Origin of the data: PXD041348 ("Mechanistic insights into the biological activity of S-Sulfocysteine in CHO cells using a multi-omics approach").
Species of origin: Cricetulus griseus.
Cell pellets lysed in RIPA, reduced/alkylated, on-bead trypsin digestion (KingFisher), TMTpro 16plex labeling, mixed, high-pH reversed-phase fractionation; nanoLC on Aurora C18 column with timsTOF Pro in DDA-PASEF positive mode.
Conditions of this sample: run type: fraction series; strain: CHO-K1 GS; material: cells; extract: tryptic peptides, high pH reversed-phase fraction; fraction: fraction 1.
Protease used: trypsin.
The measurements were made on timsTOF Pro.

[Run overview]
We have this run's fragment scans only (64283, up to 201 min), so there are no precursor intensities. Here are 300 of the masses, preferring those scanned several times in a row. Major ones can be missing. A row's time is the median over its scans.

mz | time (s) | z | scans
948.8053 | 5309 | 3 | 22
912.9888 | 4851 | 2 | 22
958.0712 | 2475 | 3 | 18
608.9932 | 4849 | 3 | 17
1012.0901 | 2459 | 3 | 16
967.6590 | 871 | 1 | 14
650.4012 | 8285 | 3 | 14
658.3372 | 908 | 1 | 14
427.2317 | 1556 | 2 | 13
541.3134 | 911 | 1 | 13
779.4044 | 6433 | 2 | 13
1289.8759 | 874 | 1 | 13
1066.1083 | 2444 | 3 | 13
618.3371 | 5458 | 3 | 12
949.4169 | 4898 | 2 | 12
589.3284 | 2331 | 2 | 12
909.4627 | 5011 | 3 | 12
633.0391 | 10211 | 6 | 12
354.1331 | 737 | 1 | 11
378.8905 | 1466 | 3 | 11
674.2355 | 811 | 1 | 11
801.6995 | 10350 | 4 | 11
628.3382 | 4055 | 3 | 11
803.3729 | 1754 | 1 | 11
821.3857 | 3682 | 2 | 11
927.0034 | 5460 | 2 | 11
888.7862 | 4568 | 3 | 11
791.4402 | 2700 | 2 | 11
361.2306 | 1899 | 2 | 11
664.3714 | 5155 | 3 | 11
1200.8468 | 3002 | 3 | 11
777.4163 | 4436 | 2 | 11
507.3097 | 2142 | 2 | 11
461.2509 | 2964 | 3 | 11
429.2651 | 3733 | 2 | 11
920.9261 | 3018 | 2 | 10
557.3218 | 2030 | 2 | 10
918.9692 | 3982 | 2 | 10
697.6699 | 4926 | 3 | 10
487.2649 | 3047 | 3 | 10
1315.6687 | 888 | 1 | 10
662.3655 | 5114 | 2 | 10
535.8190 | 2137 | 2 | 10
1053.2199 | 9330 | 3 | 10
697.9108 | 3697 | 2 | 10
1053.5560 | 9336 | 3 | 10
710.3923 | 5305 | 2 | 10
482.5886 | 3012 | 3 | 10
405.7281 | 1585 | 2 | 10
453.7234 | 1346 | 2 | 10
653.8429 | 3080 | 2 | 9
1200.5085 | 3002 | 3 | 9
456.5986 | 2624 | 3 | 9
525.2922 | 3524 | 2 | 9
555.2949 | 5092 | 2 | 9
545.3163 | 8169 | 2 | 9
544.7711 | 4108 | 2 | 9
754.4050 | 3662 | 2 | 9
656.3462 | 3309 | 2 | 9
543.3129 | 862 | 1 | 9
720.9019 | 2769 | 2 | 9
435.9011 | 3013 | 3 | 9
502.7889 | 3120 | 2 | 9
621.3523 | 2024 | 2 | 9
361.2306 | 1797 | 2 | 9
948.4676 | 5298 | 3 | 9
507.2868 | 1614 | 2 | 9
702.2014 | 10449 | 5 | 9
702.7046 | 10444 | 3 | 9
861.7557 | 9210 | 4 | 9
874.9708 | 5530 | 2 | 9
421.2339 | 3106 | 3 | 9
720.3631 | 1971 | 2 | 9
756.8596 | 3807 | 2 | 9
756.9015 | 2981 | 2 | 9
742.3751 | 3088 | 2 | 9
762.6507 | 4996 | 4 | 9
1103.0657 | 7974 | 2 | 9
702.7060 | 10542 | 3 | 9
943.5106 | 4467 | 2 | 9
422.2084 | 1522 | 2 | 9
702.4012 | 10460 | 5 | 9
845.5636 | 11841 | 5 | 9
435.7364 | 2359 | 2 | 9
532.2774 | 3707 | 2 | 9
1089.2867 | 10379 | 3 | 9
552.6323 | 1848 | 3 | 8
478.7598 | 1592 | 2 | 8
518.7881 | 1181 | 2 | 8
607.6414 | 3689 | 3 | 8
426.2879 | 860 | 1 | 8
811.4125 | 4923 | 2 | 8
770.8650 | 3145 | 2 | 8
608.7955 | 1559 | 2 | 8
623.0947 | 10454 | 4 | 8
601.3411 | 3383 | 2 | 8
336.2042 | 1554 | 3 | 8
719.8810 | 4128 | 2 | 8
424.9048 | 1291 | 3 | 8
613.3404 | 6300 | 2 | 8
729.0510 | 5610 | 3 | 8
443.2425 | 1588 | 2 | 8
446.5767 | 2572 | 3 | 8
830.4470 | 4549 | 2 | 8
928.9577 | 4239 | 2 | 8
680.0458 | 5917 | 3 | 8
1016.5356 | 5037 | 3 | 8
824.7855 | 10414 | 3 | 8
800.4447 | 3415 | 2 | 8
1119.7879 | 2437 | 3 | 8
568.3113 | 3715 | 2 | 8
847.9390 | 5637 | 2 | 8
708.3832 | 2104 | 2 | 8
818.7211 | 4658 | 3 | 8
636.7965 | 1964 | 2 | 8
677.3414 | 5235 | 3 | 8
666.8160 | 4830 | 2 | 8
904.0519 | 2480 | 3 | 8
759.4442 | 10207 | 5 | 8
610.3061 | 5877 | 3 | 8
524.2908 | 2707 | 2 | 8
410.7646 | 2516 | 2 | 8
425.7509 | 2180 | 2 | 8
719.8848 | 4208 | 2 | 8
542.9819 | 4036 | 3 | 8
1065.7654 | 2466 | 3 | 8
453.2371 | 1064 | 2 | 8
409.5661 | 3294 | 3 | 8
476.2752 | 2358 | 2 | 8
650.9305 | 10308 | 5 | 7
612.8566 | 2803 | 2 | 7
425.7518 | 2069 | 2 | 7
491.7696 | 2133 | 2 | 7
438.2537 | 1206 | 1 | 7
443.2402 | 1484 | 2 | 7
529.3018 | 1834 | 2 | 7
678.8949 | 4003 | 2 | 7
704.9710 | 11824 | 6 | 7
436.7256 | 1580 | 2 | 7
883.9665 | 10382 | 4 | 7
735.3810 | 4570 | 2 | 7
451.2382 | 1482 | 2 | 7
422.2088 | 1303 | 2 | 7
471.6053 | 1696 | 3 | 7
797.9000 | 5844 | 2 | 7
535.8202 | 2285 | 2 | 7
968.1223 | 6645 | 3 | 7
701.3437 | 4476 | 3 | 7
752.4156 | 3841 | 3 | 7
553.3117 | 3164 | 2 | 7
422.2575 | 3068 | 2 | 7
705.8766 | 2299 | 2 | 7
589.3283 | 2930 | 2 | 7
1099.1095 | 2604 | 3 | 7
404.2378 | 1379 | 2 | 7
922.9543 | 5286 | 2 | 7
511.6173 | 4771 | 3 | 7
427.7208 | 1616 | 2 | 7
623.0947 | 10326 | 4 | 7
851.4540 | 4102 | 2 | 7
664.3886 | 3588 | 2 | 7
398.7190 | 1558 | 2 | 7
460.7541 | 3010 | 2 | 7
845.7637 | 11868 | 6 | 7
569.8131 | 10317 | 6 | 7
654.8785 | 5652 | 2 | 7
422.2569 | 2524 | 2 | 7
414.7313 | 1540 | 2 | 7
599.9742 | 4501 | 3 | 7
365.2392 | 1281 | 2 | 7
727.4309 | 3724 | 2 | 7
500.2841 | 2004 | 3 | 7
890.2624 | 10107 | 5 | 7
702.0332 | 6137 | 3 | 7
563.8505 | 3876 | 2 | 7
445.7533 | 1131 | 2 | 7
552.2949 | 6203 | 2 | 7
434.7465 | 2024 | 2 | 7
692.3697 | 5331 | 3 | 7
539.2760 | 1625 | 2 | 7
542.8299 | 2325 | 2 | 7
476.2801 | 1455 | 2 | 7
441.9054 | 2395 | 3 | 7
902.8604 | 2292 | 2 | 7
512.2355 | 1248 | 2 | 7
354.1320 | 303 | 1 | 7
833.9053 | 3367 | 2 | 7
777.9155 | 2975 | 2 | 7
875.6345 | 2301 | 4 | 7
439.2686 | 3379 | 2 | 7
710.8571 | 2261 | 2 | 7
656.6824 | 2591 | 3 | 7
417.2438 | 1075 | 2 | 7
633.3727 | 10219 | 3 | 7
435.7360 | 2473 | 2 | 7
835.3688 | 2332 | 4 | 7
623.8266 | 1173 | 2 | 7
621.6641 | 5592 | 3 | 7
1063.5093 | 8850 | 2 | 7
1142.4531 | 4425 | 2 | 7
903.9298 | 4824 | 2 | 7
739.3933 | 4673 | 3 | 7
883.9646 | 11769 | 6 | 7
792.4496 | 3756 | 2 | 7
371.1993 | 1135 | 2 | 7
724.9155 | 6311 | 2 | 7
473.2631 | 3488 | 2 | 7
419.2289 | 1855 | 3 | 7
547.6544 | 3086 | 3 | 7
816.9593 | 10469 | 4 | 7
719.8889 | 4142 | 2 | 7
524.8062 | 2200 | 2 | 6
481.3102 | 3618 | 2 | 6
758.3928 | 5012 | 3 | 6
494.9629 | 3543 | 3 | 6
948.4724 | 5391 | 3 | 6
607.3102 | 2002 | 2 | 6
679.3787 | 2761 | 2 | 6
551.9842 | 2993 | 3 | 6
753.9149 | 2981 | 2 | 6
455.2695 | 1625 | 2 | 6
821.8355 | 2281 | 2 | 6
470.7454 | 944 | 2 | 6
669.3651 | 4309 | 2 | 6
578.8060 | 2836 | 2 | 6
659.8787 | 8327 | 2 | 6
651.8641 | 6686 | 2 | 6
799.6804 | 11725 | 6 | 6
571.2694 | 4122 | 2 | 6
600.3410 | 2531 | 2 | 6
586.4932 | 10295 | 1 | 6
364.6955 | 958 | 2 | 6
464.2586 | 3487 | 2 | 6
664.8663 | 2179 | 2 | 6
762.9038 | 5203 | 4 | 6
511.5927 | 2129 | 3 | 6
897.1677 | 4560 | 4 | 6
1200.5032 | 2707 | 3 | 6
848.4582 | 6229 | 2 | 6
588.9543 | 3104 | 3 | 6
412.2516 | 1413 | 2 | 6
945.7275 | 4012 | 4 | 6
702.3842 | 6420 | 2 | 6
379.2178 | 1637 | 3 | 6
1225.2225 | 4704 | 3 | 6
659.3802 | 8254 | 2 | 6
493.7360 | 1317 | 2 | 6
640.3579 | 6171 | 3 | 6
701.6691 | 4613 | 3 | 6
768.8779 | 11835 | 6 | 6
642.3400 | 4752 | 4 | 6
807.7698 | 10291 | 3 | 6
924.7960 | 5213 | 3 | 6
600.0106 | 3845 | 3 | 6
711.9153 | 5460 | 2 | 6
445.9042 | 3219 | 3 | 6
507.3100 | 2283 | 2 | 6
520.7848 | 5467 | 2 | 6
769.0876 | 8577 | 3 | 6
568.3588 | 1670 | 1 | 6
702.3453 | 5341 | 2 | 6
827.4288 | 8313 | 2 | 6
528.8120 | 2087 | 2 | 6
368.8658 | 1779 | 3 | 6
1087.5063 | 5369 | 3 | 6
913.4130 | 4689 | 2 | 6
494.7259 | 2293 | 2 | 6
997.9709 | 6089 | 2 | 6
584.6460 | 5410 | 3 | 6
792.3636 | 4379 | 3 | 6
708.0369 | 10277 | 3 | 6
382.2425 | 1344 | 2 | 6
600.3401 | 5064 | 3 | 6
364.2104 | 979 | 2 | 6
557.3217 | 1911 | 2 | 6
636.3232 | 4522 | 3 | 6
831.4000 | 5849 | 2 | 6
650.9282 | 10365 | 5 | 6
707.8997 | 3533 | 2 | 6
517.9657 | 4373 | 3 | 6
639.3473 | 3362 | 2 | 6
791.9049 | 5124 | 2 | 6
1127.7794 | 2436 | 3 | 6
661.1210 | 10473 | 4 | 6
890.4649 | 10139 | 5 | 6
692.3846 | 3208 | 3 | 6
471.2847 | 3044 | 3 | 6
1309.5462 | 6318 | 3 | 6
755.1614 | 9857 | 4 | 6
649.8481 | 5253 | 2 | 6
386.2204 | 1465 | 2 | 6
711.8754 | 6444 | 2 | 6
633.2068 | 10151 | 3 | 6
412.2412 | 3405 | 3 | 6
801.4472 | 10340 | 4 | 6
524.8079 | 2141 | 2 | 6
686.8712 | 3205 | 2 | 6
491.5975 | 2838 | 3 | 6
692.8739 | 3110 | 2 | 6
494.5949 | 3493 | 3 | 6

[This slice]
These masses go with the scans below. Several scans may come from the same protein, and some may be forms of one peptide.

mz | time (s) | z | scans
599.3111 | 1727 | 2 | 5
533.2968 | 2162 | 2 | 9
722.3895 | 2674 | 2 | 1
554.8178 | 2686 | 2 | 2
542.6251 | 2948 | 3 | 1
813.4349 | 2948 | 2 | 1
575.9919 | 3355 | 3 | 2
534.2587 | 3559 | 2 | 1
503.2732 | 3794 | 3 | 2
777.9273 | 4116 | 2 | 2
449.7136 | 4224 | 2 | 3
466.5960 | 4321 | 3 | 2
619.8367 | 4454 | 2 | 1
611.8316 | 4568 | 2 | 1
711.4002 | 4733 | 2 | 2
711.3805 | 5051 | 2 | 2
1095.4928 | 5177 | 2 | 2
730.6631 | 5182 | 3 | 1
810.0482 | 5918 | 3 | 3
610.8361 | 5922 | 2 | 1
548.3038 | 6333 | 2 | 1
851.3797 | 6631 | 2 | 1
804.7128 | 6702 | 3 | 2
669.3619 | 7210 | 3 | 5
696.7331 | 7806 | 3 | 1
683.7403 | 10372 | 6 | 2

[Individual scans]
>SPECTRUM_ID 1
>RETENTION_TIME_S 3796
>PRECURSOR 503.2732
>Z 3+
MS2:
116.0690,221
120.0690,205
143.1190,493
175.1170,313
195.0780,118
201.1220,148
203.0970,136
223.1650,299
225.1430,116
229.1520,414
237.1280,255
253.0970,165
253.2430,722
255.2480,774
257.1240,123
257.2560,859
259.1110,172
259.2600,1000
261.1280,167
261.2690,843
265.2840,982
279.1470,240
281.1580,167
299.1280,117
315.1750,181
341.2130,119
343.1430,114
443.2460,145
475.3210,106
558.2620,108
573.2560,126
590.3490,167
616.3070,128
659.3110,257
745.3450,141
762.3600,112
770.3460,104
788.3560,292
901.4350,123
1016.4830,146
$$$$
Call: (+304.21)-GLDLETDRER [60%]
Source protein: RNA helicase (Mov10, A0A8C2LZL3), if the peptide is right
Peak assignments: y1 at 175.1170; y4-H2O(2+) at 279.1470; b2 at 475.3210; y4-NH3 at 558.2620; b3 at 590.3490; y5-NH3 at 659.3110; y6-NH3 at 788.3560; y7-NH3 at 901.4350; y8-NH3 at 1016.4830

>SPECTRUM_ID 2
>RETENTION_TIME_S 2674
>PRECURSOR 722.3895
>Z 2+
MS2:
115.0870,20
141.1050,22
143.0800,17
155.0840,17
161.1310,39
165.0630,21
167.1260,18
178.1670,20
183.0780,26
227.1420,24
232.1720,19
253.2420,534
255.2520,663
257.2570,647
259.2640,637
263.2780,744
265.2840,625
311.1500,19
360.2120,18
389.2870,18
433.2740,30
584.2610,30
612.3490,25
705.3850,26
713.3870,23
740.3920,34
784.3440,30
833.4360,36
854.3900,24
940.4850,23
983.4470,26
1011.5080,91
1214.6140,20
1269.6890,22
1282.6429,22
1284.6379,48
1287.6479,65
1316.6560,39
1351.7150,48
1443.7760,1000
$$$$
Call: (+304.21)-QAEAEC(+57.02)K(+304.21) [90%]
Source protein: EVI5-like protein isoform X1 (Evi5l, A0A8C2N7X9)
Peak assignments: b1 at 433.2740; precursor-H2O(2+) at 713.3870; y3 at 740.3920; b5 at 833.4360; y5 at 940.4850; y6 at 1011.5080; precursor at 1443.7760

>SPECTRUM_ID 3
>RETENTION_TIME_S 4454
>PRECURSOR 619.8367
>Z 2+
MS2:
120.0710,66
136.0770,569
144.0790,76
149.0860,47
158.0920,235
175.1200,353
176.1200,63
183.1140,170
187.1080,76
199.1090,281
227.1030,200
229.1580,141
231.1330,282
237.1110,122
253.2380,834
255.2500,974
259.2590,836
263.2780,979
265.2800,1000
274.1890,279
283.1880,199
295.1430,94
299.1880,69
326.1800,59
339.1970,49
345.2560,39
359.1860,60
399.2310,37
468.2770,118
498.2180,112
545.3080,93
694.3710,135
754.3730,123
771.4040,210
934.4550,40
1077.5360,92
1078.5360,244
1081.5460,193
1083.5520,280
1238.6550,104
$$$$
Call: (+304.21)-YPEVGDVR [98%]
Source protein: Transmembrane protein 43 (Tmem43, G3GS14)
Peak assignments: immonium Y at 136.0770; y1-NH3 at 158.0920; y1 at 175.1200; y2 at 274.1890; b1 at 468.2770; y5 at 545.3080; b3 at 694.3710; y7-NH3 at 754.3730; y7 at 771.4040

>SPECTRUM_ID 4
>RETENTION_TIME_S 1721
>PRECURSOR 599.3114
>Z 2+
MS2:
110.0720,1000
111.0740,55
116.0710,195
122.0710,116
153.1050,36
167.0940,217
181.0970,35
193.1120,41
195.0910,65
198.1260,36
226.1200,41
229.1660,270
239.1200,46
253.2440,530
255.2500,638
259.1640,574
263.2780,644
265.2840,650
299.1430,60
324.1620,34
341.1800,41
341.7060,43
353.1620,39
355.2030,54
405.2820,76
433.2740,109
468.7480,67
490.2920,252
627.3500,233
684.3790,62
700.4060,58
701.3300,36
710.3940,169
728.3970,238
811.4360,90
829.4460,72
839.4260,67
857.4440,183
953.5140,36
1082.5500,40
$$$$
Call: (+304.21)-QGHTEPQP [99%]
Source protein: Cytosolic acyl coenzyme A thioester hydrolase (Acot7, A0A8C2LKR1)
Peak assignments: immonium H at 110.0720; immonium H 13C at 111.0740; y1 at 116.0710; y3 at 341.1800; b1 at 433.2740; b6-H2O(2+) at 468.7480; b2 at 490.2920; b3 at 627.3500; a4 at 700.4060; b4-H2O at 710.3940; b4 at 728.3970; a5 at 829.4460; b5-H2O at 839.4260; b5 at 857.4440; b7 at 1082.5500

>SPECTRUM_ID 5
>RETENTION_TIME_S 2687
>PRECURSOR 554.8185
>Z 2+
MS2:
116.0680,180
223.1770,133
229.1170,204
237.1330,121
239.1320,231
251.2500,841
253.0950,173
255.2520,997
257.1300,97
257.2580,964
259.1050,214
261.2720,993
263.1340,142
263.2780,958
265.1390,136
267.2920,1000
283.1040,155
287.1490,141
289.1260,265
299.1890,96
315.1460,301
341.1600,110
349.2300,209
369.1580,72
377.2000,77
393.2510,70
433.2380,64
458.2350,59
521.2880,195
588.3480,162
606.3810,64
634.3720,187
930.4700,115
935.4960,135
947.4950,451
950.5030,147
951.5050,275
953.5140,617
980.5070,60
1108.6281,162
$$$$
Call: (+304.21)-SEIVNSR [90%]
Source protein: Transmembrane protein 43 (Tmem43, G3GS14)
Peak assignments: y4-NH3 at 458.2350; b2 at 521.2880; y5 at 588.3480; a3 at 606.3810; b3 at 634.3720; precursor at 1108.6281

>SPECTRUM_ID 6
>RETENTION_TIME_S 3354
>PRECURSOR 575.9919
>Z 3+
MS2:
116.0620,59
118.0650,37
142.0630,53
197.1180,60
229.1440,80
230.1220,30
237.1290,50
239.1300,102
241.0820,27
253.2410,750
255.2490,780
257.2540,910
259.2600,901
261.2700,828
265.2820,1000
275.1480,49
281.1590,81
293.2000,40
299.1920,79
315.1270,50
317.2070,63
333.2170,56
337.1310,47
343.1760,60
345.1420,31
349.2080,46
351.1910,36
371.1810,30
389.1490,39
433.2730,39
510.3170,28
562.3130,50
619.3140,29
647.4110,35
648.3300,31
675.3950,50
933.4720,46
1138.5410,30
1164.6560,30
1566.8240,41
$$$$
Call: (+304.21)-QELEEEGRK(+304.21) [90%]
Source protein: Cytosolic acyl coenzyme A thioester hydrolase (Acot7, A0A8C2LKR1)
Peak assignments: y6(3+) at 351.1910; b1 at 433.2730; b2 at 562.3130; a3 at 647.4110; b3 at 675.3950; b5 at 933.4720; y7 at 1164.6560

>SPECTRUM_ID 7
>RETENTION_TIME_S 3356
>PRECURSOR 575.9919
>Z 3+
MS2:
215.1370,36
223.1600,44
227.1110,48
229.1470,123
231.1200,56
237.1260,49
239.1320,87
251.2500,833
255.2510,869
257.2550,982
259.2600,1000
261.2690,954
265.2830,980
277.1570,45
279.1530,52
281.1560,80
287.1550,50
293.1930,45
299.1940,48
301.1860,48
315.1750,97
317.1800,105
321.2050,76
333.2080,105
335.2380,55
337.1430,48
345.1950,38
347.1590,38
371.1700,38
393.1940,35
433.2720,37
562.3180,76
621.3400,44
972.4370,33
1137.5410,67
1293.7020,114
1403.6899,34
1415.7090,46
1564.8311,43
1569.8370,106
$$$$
Call: (+304.21)-QELEEEGRK(+304.21) [90%]
Source protein: Cytosolic acyl coenzyme A thioester hydrolase (Acot7, A0A8C2LKR1)
Peak assignments: b1 at 433.2720; b2 at 562.3180; y8 at 1293.7020

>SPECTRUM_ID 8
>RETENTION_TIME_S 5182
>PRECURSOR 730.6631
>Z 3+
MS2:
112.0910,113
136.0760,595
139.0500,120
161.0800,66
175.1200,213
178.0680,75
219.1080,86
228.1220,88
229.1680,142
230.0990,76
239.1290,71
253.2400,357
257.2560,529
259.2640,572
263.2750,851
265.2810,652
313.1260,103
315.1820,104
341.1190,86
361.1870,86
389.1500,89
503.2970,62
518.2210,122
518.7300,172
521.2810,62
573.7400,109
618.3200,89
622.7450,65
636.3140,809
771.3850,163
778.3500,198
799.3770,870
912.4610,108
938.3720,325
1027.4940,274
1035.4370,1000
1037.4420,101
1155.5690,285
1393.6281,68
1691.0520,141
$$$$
Call: (+304.21)-TDDYLDQPC(+57.02)C(+57.02)DTINR [99%]
Source protein: Rab GDP dissociation inhibitor (Gdi2, G3GR73)
Peak assignments: immonium Y at 136.0760; y1 at 175.1200; y4 at 503.2970; y8(2+) at 518.2210; b2 at 521.2810; y9-NH3(2+) at 573.7400; y5 at 618.3200; b3 at 636.3140; a4 at 771.3850; y6 at 778.3500; b4 at 799.3770; b5 at 912.4610; y7 at 938.3720; b6 at 1027.4940; y8 at 1035.4370; b7 at 1155.5690

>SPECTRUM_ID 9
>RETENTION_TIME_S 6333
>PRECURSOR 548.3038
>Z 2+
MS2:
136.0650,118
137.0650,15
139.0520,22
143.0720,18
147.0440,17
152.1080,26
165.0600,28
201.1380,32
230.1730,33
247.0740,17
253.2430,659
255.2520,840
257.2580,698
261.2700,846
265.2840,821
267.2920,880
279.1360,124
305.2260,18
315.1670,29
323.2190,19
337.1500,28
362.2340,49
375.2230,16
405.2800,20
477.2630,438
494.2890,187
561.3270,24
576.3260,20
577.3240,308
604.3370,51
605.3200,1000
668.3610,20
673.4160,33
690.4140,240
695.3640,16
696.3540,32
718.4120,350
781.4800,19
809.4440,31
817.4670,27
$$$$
Call: (+304.21)-GDQLVPY [90%]
Source protein: Transmembrane protein 43 (Tmem43, G3GS14)
Peak assignments: y2 at 279.1360; b1 at 362.2340; b2 at 477.2630; a3 at 577.3240; b3 at 605.3200; a4 at 690.4140; b4 at 718.4120; b5 at 817.4670

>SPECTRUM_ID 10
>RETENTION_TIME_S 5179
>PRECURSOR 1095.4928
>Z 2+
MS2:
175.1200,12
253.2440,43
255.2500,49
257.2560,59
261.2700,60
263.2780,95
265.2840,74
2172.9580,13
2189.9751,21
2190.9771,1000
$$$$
Call: (+304.21)-TDDYLDQPC(+57.02)C(+57.02)DTINR [60%]
Source protein: Rab GDP dissociation inhibitor (Gdi2, G3GR73), if the peptide is right
Peak assignments: y1 at 175.1200; precursor at 2189.9751

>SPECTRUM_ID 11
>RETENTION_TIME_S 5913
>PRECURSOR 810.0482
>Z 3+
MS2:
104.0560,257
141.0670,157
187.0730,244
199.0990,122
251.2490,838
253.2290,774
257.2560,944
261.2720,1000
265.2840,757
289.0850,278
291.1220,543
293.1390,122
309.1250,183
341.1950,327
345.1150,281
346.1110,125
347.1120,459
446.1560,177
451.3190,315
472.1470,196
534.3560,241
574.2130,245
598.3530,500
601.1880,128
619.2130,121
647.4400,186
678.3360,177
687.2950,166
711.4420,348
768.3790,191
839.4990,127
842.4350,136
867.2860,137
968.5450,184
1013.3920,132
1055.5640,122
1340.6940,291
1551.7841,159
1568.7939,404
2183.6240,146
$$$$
Call: (+42.01)-MDGSGEQLGGGGPTSSEQIM(+15.99)K(+304.21) [99%]
Source protein: Apoptosis regulator BAX (Bax, A1E3K3)
Peak assignments: b2 at 289.0850; b3 at 346.1110; y1 at 451.3190; b5-H2O at 472.1470; y2-CH4SO at 534.3560; y2 at 598.3530; b6-H2O at 601.1880; b6 at 619.2130; y3-CH4SO at 647.4400; y3 at 711.4420; y4 at 839.4990; y5 at 968.5450; b11-H2O at 1013.3920; y6 at 1055.5640; y9 at 1340.6940; y13-NH3 at 1551.7841; y13 at 1568.7939

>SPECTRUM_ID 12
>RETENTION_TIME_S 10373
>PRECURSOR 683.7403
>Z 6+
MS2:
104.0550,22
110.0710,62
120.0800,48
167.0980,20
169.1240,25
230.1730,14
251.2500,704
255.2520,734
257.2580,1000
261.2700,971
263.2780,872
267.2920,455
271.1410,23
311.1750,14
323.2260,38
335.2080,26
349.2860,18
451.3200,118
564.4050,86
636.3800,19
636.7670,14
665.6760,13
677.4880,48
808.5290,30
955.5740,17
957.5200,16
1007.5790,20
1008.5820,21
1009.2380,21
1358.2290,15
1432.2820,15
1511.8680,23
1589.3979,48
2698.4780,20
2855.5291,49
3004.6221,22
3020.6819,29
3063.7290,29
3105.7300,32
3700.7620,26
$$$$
Call: unassigned

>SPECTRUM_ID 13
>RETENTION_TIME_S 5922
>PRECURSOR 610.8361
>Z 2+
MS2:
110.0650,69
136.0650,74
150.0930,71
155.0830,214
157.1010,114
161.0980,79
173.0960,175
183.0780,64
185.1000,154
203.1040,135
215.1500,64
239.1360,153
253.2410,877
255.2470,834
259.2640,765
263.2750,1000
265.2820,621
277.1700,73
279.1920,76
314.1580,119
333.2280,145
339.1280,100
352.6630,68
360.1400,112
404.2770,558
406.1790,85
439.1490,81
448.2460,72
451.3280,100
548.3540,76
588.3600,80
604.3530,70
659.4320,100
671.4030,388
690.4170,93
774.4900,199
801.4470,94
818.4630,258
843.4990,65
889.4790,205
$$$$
Call: (+304.21)-VPSTEAEAL [95%]
Source protein: Rab GDP dissociation inhibitor (Gdi2, G3GR73)
Peak assignments: b1 at 404.2770; b3 at 588.3600; b4-H2O at 671.4030; b5 at 818.4630; b6 at 889.4790

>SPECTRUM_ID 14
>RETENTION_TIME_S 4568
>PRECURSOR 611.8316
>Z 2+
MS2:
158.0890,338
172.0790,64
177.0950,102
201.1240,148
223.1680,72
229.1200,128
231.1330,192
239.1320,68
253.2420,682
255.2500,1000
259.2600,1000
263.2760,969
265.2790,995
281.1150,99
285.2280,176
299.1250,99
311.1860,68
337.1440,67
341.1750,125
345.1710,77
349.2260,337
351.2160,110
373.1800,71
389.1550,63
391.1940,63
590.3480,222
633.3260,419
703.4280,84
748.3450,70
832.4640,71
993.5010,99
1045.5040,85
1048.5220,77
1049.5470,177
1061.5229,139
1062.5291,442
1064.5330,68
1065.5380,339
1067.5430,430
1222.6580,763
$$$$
Call: (+304.21)-GLDLETDR [90%]
Source protein: RNA helicase (Mov10, A0A8C2LZL3)
Peak assignments: y3-H2O at 373.1800; y3 at 391.1940; b3 at 590.3480; y5 at 633.3260; b4 at 703.4280; y6 at 748.3450; b5 at 832.4640; precursor at 1222.6580

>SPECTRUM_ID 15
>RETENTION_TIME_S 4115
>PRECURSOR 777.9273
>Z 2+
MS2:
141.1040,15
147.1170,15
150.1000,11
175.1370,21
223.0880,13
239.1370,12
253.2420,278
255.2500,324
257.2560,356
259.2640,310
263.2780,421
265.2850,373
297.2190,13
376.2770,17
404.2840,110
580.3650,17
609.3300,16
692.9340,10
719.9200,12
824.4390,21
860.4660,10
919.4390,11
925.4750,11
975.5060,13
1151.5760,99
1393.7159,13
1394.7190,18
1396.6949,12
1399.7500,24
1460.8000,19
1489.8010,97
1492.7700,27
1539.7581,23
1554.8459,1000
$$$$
Call: (+304.21)-VPETEDEK(+304.21) [80%]
Source protein: Cytosolic acyl coenzyme A thioester hydrolase (Acot7, A0A8C2LKR1), if the peptide is right
Peak assignments: b1 at 404.2840; y2 at 580.3650; y4 at 824.4390; b5 at 860.4660; y5 at 925.4750; b6 at 975.5060; y7 at 1151.5760; precursor at 1554.8459

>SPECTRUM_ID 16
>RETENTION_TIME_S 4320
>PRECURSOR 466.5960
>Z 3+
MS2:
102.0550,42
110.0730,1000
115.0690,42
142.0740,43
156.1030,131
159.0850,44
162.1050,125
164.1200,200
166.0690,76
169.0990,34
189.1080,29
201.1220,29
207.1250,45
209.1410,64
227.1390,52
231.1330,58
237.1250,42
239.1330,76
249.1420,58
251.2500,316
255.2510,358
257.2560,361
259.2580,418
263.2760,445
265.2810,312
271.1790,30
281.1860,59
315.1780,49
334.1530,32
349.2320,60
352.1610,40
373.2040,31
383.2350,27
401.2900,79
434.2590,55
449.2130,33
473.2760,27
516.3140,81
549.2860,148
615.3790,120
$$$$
Call: (+304.21)-EDPHVDIIR [65%]
Source protein: Transmembrane protein 43 (Tmem43, G3GS14), if the peptide is right
Peak assignments: immonium E at 102.0550; immonium H at 110.0730; y2-NH3 at 271.1790; internal-HVD at 352.1610; y3 at 401.2900; b1 at 434.2590; internal-DPHV at 449.2130; y4 at 516.3140; b2 at 549.2860; y5 at 615.3790

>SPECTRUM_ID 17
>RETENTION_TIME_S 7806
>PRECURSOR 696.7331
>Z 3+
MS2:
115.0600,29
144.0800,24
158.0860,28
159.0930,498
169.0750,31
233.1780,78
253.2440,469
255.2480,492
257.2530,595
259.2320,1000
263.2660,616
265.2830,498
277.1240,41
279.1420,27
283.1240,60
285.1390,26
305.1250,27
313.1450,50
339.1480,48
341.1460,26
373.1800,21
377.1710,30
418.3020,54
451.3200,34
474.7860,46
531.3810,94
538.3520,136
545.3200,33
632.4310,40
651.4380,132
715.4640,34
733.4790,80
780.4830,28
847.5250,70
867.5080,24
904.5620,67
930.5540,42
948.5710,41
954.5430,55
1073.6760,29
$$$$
Call: (+304.21)-ILTTNTWSSELSK(+304.21) [99%]
Source protein: UDP-glucose 6-dehydrogenase (LOC100770435, A0A8C2MC28)
Peak assignments: immonium W at 159.0930; b1 at 418.3020; y1 at 451.3200; b2 at 531.3810; y2 at 538.3520; b3 at 632.4310; y3 at 651.4380; b4-H2O at 715.4640; b4 at 733.4790; y4 at 780.4830; b5 at 847.5250; y5 at 867.5080; b6-H2O at 930.5540; b6 at 948.5710; y6 at 954.5430

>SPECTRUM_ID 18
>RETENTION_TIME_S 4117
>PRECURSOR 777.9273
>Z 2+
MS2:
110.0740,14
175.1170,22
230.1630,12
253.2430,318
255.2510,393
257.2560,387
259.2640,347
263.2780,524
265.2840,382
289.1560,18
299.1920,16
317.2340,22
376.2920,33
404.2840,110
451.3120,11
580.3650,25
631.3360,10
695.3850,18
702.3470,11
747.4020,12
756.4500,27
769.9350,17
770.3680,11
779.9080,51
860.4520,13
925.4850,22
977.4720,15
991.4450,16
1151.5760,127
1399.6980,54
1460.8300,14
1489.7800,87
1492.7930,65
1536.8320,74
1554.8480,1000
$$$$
Call: (+304.21)-VPETEDEK(+304.21) [70%]
Source protein: Cytosolic acyl coenzyme A thioester hydrolase (Acot7, A0A8C2LKR1), if the peptide is right
Peak assignments: a1 at 376.2920; b1 at 404.2840; y1 at 451.3120; y2 at 580.3650; y3 at 695.3850; b5 at 860.4520; y5 at 925.4850; y7 at 1151.5760; precursor at 1554.8480

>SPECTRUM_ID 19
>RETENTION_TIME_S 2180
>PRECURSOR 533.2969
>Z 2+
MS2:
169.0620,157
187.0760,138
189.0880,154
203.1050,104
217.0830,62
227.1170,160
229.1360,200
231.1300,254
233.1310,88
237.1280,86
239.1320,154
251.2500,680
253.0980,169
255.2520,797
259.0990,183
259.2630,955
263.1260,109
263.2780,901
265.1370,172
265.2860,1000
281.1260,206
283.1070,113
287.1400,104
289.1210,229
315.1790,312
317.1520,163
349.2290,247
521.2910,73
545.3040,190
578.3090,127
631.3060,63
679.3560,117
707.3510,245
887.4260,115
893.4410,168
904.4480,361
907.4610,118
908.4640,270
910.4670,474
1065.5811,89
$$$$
Call: (+304.21)-SEGEIAR [90%]
Source protein: Rab GDP dissociation inhibitor (Gdi2, G3GR73)
Peak assignments: b2 at 521.2910; y5 at 545.3040; b3 at 578.3090; a4 at 679.3560; b4 at 707.3510; precursor at 1065.5811

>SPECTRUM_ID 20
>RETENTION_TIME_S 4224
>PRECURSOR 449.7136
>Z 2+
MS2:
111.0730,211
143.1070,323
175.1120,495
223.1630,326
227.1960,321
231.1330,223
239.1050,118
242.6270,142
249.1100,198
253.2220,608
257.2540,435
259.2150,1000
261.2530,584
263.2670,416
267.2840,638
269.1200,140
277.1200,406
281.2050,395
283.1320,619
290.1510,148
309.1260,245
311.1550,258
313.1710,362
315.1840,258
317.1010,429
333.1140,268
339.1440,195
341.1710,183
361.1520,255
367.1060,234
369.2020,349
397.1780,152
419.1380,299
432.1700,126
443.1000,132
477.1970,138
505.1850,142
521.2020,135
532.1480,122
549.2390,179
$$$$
Call: unknown

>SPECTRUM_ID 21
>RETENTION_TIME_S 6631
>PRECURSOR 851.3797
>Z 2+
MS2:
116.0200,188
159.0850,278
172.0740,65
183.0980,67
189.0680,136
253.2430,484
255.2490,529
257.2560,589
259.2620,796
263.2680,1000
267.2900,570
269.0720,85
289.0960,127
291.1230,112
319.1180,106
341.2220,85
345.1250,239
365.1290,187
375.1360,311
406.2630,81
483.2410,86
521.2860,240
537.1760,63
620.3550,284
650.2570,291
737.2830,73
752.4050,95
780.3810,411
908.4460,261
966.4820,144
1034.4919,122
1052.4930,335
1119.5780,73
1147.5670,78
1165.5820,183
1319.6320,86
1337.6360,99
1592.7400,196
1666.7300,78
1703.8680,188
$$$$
Call: (+304.21)-TDVC(+57.02)QGSLGDC(+57.02)W [99%]
Source protein: Calpain-1 catalytic subunit (I79_024883, G3ILW1)
Peak assignments: y2 at 365.1290; b1 at 406.2630; b2 at 521.2860; y4 at 537.1760; b3 at 620.3550; y5 at 650.2570; y6 at 737.2830; b4 at 780.3810; b5 at 908.4460; b7-H2O at 1034.4919; b7 at 1052.4930; b8-H2O at 1147.5670; b8 at 1165.5820; b10-H2O at 1319.6320; b10 at 1337.6360

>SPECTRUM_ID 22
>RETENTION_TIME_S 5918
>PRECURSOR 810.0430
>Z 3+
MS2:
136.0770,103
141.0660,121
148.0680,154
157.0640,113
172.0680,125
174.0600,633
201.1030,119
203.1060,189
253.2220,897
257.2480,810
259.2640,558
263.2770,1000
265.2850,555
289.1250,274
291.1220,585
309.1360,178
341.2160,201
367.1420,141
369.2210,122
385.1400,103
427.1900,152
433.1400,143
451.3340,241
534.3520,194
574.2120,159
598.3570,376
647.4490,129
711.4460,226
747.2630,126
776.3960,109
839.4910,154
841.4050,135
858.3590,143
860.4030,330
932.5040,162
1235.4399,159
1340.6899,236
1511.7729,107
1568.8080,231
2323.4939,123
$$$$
Same precursor as scan 11 and at about the same time. Shared peaks include scan 11's y2, y3, y4, y9 and y13.
Call: (+42.01)-MDGSGEQLGGGGPTSSEQIM(+15.99)K(+304.21) [90%]
Source protein: Apoptosis regulator BAX (Bax, A1E3K3)
Peak assignments: b1 at 174.0600; b4 at 433.1400; y2 at 598.3570; y3 at 711.4460; b7 at 747.2630; y13-NH3(2+) at 776.3960; y4 at 839.4910; y9 at 1340.6899; y12 at 1511.7729; y13 at 1568.8080

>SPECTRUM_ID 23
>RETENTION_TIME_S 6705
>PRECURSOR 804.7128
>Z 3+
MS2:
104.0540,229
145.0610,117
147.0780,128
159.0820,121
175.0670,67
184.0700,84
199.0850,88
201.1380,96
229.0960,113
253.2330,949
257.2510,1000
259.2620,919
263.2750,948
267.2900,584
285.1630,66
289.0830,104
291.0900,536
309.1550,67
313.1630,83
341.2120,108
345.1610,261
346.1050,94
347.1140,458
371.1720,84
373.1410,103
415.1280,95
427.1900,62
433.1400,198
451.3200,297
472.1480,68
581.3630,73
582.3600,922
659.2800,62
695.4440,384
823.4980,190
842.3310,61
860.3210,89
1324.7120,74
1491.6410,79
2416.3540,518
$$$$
Relative to scan 22, the neutral mass is about 15.99 Da lighter. Shared peaks include that scan's b4. Moved by the same mass: scan 22's y2 to 582.3600, y3 to 695.4440, y4 to 823.4980, y9 to 1324.7120.
Call: (+42.01)-MDGSGEQLGGGGPTSSEQIMK(+304.21) [90%]
Source protein: Apoptosis regulator BAX (Bax, A1E3K3)
Peak assignments: immonium M at 104.0540; b2 at 289.0830; b3 at 346.1050; b4-H2O at 415.1280; b4 at 433.1400; y1 at 451.3200; b5-H2O at 472.1480; y2 at 582.3600; y3 at 695.4440; y4 at 823.4980; b8-H2O at 842.3310; y9 at 1324.7120

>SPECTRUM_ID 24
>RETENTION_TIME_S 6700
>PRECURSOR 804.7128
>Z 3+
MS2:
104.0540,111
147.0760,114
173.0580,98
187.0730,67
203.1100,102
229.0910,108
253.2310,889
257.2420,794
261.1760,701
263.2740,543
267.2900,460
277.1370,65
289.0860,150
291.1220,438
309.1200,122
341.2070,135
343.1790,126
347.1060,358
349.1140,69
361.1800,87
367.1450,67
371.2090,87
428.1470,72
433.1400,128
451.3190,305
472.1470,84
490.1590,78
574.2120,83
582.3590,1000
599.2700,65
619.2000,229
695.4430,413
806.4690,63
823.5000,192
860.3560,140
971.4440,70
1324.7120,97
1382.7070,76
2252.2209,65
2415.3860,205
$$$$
Same precursor as scan 23 and at about the same time. Shared peaks include that scan's b2, b4, y1, y2, y3, y4 and y9.
Call: (+42.01)-MDGSGEQLGGGGPTSSEQIMK(+304.21) [99%]
Source protein: Apoptosis regulator BAX (Bax, A1E3K3)
Peak assignments: immonium M at 104.0540; internal-GGGG at 229.0910; b2 at 289.0860; b4 at 433.1400; y1 at 451.3190; b5-H2O at 472.1470; b5 at 490.1590; y2 at 582.3590; b6 at 619.2000; y3 at 695.4430; y4-NH3 at 806.4690; y4 at 823.5000; y9 at 1324.7120

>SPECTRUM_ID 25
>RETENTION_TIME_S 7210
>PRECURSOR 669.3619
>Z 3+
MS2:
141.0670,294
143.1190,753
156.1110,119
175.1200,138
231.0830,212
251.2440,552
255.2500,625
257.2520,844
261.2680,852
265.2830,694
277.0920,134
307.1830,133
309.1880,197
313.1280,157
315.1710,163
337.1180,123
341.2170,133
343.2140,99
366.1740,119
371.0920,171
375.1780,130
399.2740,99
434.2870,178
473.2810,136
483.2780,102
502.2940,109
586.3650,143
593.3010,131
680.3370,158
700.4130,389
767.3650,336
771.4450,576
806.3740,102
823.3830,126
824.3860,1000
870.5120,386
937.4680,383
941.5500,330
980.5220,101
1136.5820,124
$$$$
Call: (+304.21)-QC(+57.02)SSGLQAVANIAGGIR [99%]
Source protein: LOW QUALITY PROTEIN: 3-ketoacyl-CoA thiolase B, peroxisomal isoform X2 (LOC100754813, A0A9J7G0A4)
Peak assignments: y1 at 175.1200; y5 at 473.2810; y6 at 586.3650; b2 at 593.3010; b3 at 680.3370; y7 at 700.4130; b4 at 767.3650; y8 at 771.4450; b5-H2O at 806.3740; b5 at 824.3860; y9 at 870.5120; b6 at 937.4680; y10 at 941.5500

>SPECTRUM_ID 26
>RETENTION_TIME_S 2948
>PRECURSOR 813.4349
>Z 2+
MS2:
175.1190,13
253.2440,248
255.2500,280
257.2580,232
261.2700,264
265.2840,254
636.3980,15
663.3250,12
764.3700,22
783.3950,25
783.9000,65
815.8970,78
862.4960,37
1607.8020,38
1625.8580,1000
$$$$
Call: (+304.21)-GGDETPEGQK(+304.21) [90%]
Source protein: UDP-glucose 6-dehydrogenase (LOC100770435, A0A8C2MC28)
Peak assignments: y3 at 636.3980; b4 at 663.3250; b5 at 764.3700; y5 at 862.4960; precursor at 1625.8580

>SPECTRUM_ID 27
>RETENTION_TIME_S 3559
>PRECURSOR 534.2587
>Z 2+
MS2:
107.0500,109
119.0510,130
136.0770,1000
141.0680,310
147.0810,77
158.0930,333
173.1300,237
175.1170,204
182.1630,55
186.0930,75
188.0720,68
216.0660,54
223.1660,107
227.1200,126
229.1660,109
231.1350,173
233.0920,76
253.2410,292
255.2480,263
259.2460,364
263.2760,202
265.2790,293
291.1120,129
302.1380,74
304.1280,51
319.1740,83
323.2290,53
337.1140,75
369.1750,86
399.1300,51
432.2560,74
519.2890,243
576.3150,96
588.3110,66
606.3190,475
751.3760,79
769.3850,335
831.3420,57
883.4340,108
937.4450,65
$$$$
Call: (+42.01)-AANYSSIGSR [99%]
Source protein: Transmembrane protein 43 (Tmem43, G3GS14)
Peak assignments: immonium Y at 136.0770; y1-NH3 at 158.0930; y1 at 175.1170; y3 at 319.1740; y4 at 432.2560; y5 at 519.2890; y6-H2O at 588.3110; y6 at 606.3190; y7-H2O at 751.3760; y7 at 769.3850; y8 at 883.4340; y9-NH3 at 937.4450

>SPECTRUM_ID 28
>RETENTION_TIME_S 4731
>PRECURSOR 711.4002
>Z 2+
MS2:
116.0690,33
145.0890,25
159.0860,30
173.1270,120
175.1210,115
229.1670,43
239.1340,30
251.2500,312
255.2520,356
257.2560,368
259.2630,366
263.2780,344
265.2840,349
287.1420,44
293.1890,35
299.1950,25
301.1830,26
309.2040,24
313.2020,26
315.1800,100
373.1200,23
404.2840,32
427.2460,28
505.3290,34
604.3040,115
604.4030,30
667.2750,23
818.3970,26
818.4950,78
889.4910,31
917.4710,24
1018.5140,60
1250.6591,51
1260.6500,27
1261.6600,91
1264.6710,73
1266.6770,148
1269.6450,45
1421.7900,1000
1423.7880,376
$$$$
Call: (+304.21)-VTVVDVNESR [90%]
Source protein: UDP-glucose 6-dehydrogenase (LOC100770435, A0A8C2MC28)
Peak assignments: y1 at 175.1210; b1 at 404.2840; b2 at 505.3290; y5 at 604.3040; b3 at 604.4030; y7 at 818.3970; b5 at 818.4950; y8 at 917.4710; y9 at 1018.5140; precursor at 1421.7900

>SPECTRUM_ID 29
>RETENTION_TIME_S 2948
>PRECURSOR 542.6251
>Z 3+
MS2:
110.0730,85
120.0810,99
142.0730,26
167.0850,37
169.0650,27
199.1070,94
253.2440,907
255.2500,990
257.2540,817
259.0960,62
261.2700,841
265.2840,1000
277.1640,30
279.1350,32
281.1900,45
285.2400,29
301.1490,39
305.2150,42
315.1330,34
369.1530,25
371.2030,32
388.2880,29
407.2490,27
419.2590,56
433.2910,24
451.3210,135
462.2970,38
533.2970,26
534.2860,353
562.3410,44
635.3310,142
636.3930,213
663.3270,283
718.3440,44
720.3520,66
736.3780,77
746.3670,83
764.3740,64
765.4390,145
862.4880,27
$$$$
Same neutral mass as scan 26, in a different charge state and at about the same time. Shared peaks include scan 26's b4, b5, y3 and y5.
Call: (+304.21)-GGDETPEGQK(+304.21) [99%]
Source protein: UDP-glucose 6-dehydrogenase (LOC100770435, A0A8C2MC28)
Peak assignments: tag ion at 305.2150; b2 at 419.2590; y1 at 451.3210; b3 at 534.2860; y2-NH3 at 562.3410; a4 at 635.3310; y3 at 636.3930; b4 at 663.3270; a5 at 736.3780; b5-H2O at 746.3670; b5 at 764.3740; y4 at 765.4390; y5 at 862.4880

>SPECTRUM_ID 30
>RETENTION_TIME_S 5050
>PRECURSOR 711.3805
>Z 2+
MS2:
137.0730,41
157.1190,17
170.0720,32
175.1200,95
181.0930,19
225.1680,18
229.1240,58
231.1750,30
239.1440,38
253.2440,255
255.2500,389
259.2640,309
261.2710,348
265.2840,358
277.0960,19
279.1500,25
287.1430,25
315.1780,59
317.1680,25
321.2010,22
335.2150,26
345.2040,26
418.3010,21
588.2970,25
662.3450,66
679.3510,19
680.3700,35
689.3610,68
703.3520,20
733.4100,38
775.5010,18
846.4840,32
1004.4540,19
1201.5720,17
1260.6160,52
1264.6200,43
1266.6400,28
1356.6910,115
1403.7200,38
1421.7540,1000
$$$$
Call: (+304.21)-LAEDLSNEAR [90%]
Source protein: Magnesium transporter (I79_008735, G3HDW8)
Peak assignments: y1 at 175.1200; b1 at 418.3010; y6 at 689.3610; b4 at 733.4100; precursor at 1421.7540

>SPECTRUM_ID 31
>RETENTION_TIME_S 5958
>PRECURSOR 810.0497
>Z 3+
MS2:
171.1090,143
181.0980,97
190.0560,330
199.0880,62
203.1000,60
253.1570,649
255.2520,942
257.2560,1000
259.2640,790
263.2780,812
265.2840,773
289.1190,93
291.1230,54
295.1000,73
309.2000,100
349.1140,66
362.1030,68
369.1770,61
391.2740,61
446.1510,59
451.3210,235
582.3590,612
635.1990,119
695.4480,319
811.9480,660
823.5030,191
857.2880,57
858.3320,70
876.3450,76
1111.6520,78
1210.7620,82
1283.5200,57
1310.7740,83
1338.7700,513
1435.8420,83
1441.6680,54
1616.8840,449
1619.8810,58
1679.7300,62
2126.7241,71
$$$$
Relative to scan 23, this peptide measures about 16.01 Da heavier. The peaks in common include scan 23's y1, y2, y3 and y4.
Call: (+42.01)-M(+15.99)DGSGEQLGGGGPTSSEQIMK(+304.21) [90%]
Source protein: Apoptosis regulator BAX (Bax, A1E3K3)
Peak assignments: b1 at 190.0560; b3 at 362.1030; y1 at 451.3210; y2 at 582.3590; b6 at 635.1990; y3 at 695.4480; y4 at 823.5030; b8-H2O at 858.3320; b8 at 876.3450

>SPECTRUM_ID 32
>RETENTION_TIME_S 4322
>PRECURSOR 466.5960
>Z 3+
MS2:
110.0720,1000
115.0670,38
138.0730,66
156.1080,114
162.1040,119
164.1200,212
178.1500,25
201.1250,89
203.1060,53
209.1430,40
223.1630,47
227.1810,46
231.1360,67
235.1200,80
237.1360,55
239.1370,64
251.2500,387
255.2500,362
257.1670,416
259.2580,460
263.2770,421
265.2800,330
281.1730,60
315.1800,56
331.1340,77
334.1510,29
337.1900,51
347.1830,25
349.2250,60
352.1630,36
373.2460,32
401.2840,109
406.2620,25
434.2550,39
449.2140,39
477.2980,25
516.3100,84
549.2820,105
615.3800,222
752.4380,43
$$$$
Call: (+304.21)-EDPHVDIIR [75%]
Source protein: Transmembrane protein 43 (Tmem43, G3GS14), if the peptide is right
Peak assignments: immonium H at 110.0720; internal-HVD at 352.1630; y3 at 401.2840; a1 at 406.2620; b1 at 434.2550; internal-DPHV at 449.2140; y4 at 516.3100; b2 at 549.2820; y5 at 615.3800; y6 at 752.4380

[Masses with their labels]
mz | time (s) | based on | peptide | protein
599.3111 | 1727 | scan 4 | (+304.21)-QGHTEPQP | Acot7
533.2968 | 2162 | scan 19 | (+304.21)-SEGEIAR | Gdi2
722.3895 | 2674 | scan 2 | (+304.21)-QAEAEC(+57.02)K(+304.21) | Evi5l
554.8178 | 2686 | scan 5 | (+304.21)-SEIVNSR | Tmem43
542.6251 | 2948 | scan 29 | (+304.21)-GGDETPEGQK(+304.21) | UDP-glucose 6-dehydrogenase (A0A8C2MC28)
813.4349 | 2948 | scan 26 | (+304.21)-GGDETPEGQK(+304.21) | UDP-glucose 6-dehydrogenase (A0A8C2MC28)
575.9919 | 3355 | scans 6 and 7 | (+304.21)-QELEEEGRK(+304.21) | Acot7
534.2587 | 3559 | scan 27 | (+42.01)-AANYSSIGSR | Tmem43
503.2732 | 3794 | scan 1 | (+304.21)-GLDLETDRER (uncertain) | Mov10, if the peptide is right
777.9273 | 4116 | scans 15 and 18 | (+304.21)-VPETEDEK(+304.21) (uncertain) | Acot7, if the peptide is right
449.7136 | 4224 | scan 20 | unlabelled | -
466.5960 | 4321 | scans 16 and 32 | (+304.21)-EDPHVDIIR (uncertain) | Tmem43, if the peptide is right
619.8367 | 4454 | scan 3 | (+304.21)-YPEVGDVR | Tmem43
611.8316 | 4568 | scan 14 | (+304.21)-GLDLETDR | Mov10
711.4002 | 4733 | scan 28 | (+304.21)-VTVVDVNESR | UDP-glucose 6-dehydrogenase (A0A8C2MC28)
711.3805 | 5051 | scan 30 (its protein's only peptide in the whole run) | (+304.21)-LAEDLSNEAR | Magnesium transporter (G3HDW8) (rests on one peptide)
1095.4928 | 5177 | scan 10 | (+304.21)-TDDYLDQPC(+57.02)C(+57.02)DTINR (uncertain) | Gdi2, if the peptide is right
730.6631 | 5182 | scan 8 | (+304.21)-TDDYLDQPC(+57.02)C(+57.02)DTINR | Gdi2
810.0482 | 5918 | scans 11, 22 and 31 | (+42.01)-MDGSGEQLGGGGPTSSEQIM(+15.99)K(+304.21) | Bax
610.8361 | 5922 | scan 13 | (+304.21)-VPSTEAEAL | Gdi2
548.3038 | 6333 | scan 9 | (+304.21)-GDQLVPY | Tmem43
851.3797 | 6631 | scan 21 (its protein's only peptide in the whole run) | (+304.21)-TDVC(+57.02)QGSLGDC(+57.02)W | Calpain-1 catalytic subunit (G3ILW1) (rests on one peptide)
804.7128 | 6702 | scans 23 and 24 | (+42.01)-MDGSGEQLGGGGPTSSEQIMK(+304.21) | Bax
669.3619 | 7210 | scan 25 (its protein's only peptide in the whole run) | (+304.21)-QC(+57.02)SSGLQAVANIAGGIR | LOW QUALITY PROTEIN: 3-ketoacyl-CoA thiolase B, peroxisomal isoform X2 (A0A9J7G0A4) (rests on one peptide)
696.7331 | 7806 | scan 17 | (+304.21)-ILTTNTWSSELSK(+304.21) | UDP-glucose 6-dehydrogenase (A0A8C2MC28)
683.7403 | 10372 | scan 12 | unlabelled | -

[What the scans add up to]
- Scans 3, 5, 9 and 27: 4 peptides of Transmembrane protein 43 (Tmem43, G3GS14). These scans cover residues 2-11, 153-159, 233-240 and 269-275 of its 400 residues. Scans 16 and 32 may belong here too.
- Scans 4, 6 and 7: 2 peptides of Cytosolic acyl coenzyme A thioester hydrolase (Acot7, A0A8C2LKR1). These scans cover residues 184-192 and 373-380 of its 380 residues. Scans 15 and 18 may belong here too.
- Scans 8, 13 and 19: 3 peptides of Rab GDP dissociation inhibitor (Gdi2, G3GR73). These scans cover residues 119-127, 194-208 and 270-276 of its 445 residues. Scan 10 may belong here too.
- Scans 17, 26, 28 and 29: 3 peptides of UDP-glucose 6-dehydrogenase (LOC100770435, A0A8C2MC28). These scans cover residues 32-41, 181-190 and 208-220 of its 493 residues.